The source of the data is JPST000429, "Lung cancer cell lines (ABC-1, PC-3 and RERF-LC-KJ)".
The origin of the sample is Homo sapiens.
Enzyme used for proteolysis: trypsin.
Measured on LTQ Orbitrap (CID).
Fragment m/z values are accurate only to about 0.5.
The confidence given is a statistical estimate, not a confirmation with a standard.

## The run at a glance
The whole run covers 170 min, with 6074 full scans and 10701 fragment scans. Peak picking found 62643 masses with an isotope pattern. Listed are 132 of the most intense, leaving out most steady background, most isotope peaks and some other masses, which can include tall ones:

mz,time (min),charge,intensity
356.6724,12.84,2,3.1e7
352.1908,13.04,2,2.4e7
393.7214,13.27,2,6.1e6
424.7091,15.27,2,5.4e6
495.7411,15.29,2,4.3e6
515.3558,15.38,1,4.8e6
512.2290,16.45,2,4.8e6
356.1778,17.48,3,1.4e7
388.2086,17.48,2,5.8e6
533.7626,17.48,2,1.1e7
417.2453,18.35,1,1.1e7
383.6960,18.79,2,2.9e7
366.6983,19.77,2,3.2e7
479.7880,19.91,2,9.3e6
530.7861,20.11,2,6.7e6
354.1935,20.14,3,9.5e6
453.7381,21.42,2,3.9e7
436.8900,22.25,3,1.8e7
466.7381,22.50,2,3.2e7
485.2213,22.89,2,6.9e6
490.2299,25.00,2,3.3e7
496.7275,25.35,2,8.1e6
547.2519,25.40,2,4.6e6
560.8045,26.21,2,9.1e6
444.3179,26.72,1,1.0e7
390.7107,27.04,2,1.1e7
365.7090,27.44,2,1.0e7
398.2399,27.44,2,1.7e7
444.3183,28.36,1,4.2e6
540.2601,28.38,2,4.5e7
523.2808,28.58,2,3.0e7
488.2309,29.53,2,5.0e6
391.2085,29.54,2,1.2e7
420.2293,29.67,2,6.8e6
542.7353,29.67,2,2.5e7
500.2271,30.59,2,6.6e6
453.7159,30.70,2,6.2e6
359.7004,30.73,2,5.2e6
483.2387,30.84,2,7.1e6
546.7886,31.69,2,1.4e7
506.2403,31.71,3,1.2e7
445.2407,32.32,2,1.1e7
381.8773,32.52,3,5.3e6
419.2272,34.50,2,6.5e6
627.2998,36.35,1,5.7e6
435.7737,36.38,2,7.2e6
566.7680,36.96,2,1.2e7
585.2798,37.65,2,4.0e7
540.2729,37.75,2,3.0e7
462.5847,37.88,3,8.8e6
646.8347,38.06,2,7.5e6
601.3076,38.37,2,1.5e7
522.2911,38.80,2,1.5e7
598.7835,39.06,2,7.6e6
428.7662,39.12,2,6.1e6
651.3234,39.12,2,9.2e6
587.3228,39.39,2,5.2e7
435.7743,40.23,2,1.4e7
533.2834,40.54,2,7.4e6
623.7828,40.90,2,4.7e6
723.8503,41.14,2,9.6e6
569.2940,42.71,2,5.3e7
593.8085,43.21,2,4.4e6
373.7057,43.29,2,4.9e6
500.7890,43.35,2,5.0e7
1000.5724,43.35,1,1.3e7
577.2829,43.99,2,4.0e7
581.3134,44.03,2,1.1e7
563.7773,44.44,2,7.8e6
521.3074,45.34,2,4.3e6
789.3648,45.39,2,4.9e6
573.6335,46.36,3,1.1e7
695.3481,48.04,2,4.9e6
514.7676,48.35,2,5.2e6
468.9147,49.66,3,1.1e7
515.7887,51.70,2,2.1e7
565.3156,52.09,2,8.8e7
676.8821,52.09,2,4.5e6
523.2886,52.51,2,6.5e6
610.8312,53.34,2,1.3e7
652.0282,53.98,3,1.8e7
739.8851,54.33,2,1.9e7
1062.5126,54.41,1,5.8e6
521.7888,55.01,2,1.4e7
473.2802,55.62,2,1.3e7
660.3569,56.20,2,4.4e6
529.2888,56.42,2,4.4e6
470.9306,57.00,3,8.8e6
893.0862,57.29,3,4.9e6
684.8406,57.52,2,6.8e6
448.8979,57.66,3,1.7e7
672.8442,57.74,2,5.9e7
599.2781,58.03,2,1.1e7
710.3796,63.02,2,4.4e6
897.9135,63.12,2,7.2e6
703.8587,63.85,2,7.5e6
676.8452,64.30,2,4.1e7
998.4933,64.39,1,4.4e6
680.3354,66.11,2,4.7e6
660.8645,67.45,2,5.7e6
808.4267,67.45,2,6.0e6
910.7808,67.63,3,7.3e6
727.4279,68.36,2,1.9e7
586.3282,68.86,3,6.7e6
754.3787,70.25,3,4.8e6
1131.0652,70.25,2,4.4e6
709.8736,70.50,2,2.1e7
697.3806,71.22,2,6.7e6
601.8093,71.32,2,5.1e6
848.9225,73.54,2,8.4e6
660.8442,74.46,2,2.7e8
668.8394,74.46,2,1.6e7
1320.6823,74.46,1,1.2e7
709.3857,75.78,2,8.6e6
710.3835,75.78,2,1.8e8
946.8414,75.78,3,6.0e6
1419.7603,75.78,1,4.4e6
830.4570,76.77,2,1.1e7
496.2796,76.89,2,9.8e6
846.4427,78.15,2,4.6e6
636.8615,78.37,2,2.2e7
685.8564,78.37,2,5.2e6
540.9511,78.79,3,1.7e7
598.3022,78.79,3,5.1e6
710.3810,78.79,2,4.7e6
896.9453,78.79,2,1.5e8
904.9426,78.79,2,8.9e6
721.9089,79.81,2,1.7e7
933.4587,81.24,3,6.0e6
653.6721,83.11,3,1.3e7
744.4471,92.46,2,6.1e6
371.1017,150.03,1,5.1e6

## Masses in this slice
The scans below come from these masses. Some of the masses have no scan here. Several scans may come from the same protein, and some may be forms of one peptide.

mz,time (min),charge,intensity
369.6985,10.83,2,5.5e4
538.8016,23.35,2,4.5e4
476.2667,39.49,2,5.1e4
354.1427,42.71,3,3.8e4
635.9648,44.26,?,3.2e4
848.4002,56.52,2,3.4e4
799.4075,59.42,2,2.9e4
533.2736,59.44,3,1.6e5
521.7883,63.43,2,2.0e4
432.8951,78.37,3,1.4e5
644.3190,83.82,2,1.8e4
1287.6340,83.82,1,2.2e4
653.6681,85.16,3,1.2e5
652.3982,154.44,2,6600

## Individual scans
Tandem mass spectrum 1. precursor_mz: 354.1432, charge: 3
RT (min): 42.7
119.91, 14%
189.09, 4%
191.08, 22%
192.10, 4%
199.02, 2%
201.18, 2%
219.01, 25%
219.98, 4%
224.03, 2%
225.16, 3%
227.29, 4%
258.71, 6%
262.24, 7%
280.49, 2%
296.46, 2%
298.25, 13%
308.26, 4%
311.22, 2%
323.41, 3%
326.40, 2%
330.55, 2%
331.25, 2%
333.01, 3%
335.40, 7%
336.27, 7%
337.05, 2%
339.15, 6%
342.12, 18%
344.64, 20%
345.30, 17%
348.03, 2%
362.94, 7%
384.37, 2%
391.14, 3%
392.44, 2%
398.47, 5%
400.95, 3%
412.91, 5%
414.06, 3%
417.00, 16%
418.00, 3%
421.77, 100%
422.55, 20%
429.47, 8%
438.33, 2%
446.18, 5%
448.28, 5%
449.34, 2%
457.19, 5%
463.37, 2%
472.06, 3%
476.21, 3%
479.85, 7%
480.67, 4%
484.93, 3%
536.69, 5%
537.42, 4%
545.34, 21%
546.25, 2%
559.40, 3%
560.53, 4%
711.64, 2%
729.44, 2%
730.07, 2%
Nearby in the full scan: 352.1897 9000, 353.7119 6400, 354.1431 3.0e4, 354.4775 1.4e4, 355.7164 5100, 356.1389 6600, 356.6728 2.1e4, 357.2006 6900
Annotated peaks: none
Plausible peptides: no reliable match

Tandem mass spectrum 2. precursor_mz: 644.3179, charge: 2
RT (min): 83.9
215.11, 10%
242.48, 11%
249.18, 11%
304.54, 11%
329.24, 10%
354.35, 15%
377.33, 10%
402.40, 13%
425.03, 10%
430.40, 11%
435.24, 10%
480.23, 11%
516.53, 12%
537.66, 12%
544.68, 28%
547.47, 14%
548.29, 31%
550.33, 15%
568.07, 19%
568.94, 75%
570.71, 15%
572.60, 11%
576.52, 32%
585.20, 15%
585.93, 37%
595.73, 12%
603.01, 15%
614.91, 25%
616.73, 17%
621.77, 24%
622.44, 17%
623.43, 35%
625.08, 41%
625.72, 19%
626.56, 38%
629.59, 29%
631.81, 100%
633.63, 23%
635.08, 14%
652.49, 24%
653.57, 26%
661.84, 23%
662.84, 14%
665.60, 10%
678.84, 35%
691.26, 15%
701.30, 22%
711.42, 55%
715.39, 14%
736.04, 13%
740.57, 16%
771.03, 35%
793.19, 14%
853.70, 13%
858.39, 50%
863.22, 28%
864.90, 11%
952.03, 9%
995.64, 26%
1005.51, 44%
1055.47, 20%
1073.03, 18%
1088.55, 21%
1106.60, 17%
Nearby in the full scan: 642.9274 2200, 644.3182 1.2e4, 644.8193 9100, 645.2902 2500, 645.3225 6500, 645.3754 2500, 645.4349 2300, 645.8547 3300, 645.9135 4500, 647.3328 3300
Annotated peaks: b7 at 711.42; b8 at 858.39; b9 at 1005.51; y7 at 863.22; b10-H2O at 1088.55; y9-H2O at 1055.47; b10 at 1106.60; y5 at 691.26; y3 at 430.40; b2 at 215.11
Plausible peptides:
1. TIPIDGNFFTY	99%
From: Aldehyde dehydrogenase 1A1 (ALDH1A1, P00352)

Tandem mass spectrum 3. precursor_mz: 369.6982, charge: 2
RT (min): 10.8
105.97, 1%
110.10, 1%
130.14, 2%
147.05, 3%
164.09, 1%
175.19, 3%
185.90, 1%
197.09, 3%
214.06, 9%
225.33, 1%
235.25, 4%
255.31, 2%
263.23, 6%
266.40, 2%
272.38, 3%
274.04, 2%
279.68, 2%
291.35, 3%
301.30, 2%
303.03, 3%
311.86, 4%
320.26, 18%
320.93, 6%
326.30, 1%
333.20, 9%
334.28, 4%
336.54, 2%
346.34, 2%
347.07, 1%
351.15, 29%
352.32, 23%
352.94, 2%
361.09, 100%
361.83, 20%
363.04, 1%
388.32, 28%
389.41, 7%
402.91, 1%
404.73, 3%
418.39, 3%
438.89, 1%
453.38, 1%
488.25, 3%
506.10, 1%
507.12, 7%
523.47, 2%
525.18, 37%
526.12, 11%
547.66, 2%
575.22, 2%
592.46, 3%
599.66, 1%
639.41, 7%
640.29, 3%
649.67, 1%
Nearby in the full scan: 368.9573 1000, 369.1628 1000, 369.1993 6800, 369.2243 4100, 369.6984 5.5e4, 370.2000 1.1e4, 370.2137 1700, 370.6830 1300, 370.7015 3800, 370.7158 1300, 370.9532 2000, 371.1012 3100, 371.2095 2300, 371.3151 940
Annotated peaks: precursor-H2O^2+ at 361.09; y5 at 525.18; b3 at 351.15; y4 at 388.32; y6^2+ at 320.26; y5 isotope at 526.12; b2 at 214.06; b3-H2O at 333.20; y4 isotope at 389.41; y6 at 639.41; y5^2+ at 263.23; b5-NH3 at 488.25; y3 at 291.35; b6 at 592.46; y6 isotope at 640.29; y1 at 147.05; b2-NH3 at 197.09
Plausible peptides:
1. VNHPGSK	98%
From: Nucleobindin-2 (NUCB2, P80303)

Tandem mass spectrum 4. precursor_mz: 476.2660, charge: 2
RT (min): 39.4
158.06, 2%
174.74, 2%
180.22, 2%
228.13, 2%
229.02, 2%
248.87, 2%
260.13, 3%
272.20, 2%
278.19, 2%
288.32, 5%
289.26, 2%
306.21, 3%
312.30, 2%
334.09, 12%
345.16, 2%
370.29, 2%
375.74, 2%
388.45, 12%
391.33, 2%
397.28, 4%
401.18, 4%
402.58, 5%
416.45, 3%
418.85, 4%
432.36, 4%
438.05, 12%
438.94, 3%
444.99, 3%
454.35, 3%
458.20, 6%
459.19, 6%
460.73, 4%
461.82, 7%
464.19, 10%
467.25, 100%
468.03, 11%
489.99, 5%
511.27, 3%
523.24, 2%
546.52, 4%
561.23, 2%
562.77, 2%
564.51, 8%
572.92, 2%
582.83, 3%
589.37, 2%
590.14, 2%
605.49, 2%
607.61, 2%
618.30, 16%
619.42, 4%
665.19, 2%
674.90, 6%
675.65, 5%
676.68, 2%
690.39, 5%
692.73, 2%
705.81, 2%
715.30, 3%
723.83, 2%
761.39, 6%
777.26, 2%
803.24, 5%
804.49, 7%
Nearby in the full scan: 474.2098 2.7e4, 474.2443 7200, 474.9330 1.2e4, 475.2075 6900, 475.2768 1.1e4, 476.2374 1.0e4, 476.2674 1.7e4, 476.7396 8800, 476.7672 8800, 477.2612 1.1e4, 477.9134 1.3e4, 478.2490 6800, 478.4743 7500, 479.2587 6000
Annotated peaks: precursor-H2O^2+ at 467.25; y6 at 618.30; b3 at 334.09; y2 at 288.32; y6 isotope at 619.42; a3 at 306.21; b2-H2O at 229.02
Plausible peptides:
1. VFSGVSSLR	65%
From: Zinc finger protein 891 (ZNF891, A8MT65), if the peptide is right

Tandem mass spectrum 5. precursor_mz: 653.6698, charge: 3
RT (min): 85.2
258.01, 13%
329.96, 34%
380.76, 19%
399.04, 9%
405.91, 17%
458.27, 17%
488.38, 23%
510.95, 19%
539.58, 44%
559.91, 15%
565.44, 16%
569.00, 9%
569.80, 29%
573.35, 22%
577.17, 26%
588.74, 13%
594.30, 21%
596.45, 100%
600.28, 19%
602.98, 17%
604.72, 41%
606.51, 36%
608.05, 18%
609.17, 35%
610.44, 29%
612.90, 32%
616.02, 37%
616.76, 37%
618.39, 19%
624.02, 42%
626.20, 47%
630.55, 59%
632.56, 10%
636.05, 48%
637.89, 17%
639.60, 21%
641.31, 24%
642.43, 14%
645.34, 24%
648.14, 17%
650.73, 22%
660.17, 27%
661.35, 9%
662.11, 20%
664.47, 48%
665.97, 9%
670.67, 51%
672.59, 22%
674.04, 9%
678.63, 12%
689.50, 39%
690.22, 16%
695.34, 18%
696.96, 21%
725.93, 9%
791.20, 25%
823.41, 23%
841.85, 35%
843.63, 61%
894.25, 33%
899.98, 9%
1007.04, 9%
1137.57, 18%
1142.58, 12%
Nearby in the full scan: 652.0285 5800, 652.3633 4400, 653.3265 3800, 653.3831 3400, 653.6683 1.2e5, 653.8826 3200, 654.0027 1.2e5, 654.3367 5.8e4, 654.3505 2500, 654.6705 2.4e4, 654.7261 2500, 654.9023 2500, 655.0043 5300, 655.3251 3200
Annotated peaks: y12^2+ at 630.55; y5 at 577.17; b12^2+ at 600.28
Plausible peptides:
1. SPLSDSILGEQALAVTDDK	70%
2. TEVVMNSQQTPVGTPKDK	5%
From: Transmembrane protein 132A (TMEM132A, Q24JP5), if the peptide is right

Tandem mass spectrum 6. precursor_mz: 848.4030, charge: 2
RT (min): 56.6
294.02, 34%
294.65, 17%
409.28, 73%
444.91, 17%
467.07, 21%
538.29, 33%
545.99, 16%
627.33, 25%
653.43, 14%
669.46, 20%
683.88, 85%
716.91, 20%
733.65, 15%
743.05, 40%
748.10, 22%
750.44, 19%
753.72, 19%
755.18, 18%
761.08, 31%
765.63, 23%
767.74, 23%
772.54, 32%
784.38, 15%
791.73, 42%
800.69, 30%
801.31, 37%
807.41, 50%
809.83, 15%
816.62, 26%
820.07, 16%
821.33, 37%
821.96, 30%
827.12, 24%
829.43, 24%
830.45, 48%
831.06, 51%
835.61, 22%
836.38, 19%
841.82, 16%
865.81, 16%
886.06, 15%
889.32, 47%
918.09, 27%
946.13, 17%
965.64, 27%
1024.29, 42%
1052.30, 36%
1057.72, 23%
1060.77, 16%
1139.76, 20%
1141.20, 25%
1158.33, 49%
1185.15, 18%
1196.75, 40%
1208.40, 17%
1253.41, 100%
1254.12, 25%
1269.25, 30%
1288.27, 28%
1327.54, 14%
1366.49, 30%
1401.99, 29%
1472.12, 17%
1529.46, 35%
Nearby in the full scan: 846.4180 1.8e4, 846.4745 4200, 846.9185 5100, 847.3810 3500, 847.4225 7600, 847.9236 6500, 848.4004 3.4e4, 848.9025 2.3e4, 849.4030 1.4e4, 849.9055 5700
Annotated peaks: y11 at 1253.41; y12^2+ at 683.88; y3 at 409.28; y7 at 807.41; b11 at 1158.33; b8 at 889.32; y10 at 1196.75; y2 at 294.02; y4 at 538.29; b7 at 761.08; y12 at 1366.49; y11^2+ at 627.33; y6 at 750.44; b9 at 946.13
Plausible peptides:
1. EAELGNM[+15.9949]QGLVEDFK	99%
From: Keratin, type II cytoskeletal 8 (KRT8, P05787) (or a close relative)

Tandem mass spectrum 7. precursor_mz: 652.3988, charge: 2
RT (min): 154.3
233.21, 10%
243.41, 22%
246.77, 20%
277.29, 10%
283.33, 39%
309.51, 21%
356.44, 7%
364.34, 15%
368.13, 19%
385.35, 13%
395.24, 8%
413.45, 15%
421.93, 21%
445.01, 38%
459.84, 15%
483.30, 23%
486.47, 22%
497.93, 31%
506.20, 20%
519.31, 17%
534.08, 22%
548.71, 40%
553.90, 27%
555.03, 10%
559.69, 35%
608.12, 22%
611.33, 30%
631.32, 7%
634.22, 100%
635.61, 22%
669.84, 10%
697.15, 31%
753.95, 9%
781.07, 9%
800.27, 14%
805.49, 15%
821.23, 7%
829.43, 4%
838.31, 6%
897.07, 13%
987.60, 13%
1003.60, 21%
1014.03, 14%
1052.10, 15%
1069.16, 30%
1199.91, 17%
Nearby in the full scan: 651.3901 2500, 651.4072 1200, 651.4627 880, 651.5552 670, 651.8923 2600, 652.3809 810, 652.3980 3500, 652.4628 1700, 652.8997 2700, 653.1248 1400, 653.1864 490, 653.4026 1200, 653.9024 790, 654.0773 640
Annotated peaks: none
Plausible peptides: no confident match

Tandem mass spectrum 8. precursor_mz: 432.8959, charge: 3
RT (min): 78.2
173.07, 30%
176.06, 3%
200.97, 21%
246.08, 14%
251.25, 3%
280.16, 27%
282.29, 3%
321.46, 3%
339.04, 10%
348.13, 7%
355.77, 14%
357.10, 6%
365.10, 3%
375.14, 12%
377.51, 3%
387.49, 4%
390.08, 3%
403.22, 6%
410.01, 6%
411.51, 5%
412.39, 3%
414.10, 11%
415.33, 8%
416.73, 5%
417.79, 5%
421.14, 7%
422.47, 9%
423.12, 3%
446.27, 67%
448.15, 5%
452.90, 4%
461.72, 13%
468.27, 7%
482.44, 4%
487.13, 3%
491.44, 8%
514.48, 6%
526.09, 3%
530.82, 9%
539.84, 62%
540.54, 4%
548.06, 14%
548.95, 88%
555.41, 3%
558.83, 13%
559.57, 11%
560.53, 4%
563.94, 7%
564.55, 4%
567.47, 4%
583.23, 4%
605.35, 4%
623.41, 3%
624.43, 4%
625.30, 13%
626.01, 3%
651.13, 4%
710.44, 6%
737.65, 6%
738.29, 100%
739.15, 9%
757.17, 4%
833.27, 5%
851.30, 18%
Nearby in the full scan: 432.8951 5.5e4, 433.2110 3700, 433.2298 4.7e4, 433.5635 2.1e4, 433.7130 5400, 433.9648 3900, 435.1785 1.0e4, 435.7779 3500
Annotated peaks: y6 at 738.29; b4 at 446.27; b5^2+ at 280.16; y7 at 851.30; y9^2+ at 548.06; y5 at 625.30; y6 isotope at 739.15; y10^2+ at 605.35
Plausible peptides:
1. SNDELLLPHMK	35%
From: Glutamine and serine-rich protein 1 (QSER1, Q2KHR3), if the peptide is right

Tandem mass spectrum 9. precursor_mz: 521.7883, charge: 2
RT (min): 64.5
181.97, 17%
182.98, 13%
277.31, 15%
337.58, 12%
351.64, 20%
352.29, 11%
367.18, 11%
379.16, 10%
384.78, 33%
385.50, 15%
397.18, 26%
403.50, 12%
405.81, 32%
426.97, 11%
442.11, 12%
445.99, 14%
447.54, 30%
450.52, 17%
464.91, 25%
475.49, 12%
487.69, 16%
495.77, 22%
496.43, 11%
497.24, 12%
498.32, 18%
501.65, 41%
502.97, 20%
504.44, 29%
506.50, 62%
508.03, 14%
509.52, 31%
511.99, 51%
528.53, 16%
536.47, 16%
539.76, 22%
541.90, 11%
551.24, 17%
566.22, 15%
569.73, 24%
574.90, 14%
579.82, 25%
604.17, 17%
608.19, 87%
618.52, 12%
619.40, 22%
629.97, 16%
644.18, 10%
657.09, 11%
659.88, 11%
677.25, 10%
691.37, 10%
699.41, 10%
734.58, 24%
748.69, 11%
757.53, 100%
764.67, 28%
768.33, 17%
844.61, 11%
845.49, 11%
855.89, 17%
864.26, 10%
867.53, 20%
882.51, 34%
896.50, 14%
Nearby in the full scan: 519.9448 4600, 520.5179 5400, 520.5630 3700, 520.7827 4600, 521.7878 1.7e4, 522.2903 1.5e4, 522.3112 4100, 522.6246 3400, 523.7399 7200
Annotated peaks: none
Plausible peptides: no peptide assigned

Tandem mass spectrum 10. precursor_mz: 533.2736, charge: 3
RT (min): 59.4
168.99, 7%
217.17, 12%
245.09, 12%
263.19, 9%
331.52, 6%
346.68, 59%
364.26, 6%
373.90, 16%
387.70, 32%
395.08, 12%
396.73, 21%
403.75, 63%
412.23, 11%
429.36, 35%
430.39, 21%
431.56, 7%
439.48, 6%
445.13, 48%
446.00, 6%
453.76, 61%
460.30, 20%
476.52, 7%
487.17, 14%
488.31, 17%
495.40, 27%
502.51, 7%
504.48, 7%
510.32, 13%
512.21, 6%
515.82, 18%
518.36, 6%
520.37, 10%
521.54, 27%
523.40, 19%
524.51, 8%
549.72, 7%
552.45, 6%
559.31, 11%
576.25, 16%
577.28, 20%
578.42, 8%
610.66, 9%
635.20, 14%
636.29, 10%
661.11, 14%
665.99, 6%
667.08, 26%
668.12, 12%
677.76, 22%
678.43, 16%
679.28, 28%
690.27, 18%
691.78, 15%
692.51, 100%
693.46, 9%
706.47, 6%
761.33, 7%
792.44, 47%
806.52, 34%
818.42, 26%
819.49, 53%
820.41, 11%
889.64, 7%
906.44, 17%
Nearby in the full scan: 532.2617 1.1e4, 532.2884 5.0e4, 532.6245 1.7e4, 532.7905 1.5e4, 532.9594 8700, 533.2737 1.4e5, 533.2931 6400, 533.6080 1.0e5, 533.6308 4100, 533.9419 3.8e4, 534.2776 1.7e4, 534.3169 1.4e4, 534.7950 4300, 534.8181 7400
Annotated peaks: y6 at 692.51; y7^2+ at 403.75; b8^2+ at 453.76; y6^2+ at 346.68; b7 at 792.44; y7 at 806.52; b7-H2O^2+ at 387.70; b6 at 679.28; b4 at 495.40; b7^2+ at 396.73; y8^2+ at 460.30; y5-H2O at 577.28; b8 at 906.44; y6 isotope at 693.46; y5-H2O isotope at 578.42; b9^2+ at 502.51; b3 at 364.26; y10^2+ at 552.45
Plausible peptides:
1. IHIMPSLNPDGFEK	90%
From: Carboxypeptidase E (CPE, P16870)

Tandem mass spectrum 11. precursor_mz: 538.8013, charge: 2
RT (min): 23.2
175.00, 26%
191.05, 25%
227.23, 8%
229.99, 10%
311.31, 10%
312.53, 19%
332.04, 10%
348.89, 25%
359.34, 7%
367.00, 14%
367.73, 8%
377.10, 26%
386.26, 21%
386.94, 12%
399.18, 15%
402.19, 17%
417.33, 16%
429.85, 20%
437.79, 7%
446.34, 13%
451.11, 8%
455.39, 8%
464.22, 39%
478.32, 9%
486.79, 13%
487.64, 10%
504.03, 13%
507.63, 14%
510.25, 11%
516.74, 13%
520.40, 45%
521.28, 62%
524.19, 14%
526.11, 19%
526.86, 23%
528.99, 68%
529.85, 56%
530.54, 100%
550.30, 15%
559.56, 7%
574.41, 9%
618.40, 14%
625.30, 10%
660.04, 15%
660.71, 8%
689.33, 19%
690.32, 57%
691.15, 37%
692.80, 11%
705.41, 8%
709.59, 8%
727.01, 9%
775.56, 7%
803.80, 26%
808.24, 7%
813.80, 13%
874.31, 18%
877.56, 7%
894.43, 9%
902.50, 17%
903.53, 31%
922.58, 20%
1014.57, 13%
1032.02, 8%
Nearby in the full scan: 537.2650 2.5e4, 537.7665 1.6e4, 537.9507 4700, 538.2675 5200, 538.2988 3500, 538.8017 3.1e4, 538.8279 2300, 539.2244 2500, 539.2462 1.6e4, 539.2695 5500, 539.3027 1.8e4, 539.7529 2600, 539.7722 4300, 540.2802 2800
Annotated peaks: precursor-NH3^2+ at 530.54; b6 at 690.32; y1 or a2 at 175.00; y7 at 874.31; b8 at 902.50; y4 at 550.30; b5-NH3 at 510.25; y7^2+ at 437.79
Plausible peptides:
1. MAPNIYLVR	95%
From: Synaptophysin-like protein 1 (SYPL1, Q16563)

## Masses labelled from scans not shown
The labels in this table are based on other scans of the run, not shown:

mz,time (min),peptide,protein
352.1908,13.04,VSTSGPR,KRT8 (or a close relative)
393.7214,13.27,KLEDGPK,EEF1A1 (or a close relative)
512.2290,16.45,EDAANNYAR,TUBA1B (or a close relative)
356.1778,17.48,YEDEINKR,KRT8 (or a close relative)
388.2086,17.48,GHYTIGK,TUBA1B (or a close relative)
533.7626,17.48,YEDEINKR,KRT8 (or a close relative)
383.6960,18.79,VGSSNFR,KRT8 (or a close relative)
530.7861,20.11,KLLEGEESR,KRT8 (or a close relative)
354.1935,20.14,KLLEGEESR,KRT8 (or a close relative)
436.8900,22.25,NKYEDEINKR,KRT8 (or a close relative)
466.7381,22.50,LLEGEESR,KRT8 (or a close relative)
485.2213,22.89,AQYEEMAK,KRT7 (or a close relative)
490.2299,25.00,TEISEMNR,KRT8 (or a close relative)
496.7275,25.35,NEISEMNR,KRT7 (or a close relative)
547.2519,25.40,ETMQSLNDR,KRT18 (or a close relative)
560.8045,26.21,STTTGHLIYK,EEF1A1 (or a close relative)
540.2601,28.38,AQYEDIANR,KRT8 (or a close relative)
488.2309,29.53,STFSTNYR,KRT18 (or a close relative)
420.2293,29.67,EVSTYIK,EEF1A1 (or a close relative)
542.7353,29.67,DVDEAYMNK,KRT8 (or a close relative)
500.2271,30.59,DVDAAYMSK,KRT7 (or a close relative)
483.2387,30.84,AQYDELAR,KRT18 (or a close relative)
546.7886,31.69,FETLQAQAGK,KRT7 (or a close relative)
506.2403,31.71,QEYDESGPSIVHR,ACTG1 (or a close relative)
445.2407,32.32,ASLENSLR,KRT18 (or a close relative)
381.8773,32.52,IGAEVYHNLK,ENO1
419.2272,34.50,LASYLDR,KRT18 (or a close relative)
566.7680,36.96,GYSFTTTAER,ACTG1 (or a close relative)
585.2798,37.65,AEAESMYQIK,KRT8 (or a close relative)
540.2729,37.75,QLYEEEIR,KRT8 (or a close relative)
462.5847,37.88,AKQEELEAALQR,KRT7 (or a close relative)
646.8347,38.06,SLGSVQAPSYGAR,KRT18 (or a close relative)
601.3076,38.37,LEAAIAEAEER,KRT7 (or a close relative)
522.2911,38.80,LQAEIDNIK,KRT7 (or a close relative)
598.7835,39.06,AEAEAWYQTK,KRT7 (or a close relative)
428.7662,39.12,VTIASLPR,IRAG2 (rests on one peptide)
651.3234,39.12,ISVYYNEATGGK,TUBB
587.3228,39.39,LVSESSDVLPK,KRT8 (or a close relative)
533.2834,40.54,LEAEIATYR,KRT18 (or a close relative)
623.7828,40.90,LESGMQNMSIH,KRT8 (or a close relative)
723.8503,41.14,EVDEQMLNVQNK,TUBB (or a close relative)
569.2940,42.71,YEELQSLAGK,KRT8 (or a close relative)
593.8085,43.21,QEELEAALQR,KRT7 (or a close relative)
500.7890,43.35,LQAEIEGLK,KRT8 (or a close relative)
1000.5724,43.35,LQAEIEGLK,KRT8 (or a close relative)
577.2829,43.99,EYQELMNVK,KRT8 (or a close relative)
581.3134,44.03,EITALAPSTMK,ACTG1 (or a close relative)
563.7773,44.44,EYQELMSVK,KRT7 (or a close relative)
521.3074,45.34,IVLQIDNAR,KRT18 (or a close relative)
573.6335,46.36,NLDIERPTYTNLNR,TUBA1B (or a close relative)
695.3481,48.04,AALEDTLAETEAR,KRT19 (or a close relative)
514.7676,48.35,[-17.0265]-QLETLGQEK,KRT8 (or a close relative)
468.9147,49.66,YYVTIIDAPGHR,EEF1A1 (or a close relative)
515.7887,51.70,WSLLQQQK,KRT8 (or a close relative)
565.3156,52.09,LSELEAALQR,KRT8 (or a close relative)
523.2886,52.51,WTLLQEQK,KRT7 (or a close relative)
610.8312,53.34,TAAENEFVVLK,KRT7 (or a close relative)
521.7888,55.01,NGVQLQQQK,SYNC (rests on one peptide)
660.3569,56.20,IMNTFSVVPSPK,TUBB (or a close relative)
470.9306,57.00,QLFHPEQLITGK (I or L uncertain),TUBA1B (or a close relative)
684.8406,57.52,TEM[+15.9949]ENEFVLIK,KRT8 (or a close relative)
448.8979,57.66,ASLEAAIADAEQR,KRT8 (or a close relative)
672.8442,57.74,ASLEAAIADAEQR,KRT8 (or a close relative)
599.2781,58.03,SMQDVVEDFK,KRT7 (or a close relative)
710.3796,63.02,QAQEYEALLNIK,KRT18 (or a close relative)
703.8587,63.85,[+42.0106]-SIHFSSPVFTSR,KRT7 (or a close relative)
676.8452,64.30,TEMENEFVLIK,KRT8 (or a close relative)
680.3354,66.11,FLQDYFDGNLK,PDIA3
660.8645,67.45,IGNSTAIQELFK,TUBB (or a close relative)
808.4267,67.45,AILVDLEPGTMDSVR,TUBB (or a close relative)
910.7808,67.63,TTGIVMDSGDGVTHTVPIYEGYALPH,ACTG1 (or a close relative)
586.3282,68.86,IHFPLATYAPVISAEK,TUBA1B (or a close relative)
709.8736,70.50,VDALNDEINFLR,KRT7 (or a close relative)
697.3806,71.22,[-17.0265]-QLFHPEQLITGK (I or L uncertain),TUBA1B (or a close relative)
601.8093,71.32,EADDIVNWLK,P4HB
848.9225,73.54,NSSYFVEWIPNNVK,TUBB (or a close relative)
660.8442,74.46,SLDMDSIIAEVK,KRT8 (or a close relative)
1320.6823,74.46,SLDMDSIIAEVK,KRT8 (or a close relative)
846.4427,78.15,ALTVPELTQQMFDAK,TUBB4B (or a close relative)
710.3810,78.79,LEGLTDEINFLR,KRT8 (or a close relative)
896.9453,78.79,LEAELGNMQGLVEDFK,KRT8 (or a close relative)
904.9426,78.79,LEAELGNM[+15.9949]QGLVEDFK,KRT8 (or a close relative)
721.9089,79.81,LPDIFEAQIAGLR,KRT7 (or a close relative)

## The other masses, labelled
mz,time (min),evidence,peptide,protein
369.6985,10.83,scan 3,VNHPGSK,NUCB2
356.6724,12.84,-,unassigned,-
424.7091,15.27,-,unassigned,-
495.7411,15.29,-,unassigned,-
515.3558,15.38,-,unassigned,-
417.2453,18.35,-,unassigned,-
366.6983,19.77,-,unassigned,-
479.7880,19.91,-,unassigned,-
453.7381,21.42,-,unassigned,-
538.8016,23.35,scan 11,MAPNIYLVR,SYPL1
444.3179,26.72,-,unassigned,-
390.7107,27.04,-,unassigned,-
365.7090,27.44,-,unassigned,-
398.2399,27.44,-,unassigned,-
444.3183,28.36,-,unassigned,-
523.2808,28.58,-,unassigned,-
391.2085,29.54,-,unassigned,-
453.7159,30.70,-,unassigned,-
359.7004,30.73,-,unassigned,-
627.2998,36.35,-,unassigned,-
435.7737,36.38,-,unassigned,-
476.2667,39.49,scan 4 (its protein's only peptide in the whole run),VFSGVSSLR (uncertain),"ZNF891, if the peptide is right (rests on one peptide)"
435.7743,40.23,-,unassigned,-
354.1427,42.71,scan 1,unassigned,-
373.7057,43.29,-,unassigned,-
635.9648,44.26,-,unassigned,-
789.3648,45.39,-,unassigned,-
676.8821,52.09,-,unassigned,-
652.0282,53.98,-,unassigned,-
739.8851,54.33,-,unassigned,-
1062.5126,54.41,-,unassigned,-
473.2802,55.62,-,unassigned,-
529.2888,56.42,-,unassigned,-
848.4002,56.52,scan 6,EAELGNM[+15.9949]QGLVEDFK,KRT8 (or a close relative)
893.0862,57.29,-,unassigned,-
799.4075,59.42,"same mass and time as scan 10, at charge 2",IHIMPSLNPDGFEK,CPE
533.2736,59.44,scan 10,IHIMPSLNPDGFEK,CPE
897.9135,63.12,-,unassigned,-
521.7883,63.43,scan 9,unassigned,-
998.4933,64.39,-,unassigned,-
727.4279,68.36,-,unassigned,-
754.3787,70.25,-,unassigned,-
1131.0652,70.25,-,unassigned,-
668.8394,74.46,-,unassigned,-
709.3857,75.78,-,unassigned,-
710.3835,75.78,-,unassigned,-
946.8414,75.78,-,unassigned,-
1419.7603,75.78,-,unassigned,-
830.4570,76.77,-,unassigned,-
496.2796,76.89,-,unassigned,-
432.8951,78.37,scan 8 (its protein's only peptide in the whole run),SNDELLLPHMK (only a guess),"QSER1, if the peptide is right (rests on one peptide)"
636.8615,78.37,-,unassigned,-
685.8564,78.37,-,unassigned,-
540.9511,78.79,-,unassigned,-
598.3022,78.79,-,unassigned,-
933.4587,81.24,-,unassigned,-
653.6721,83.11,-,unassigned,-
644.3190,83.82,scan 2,TIPIDGNFFTY,ALDH1A1
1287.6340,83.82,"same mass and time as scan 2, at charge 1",TIPIDGNFFTY,ALDH1A1
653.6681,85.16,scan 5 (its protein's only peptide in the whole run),SPLSDSILGEQALAVTDDK (uncertain),"TMEM132A, if the peptide is right (rests on one peptide)"
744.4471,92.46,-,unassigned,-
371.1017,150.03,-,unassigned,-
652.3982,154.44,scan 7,unassigned,-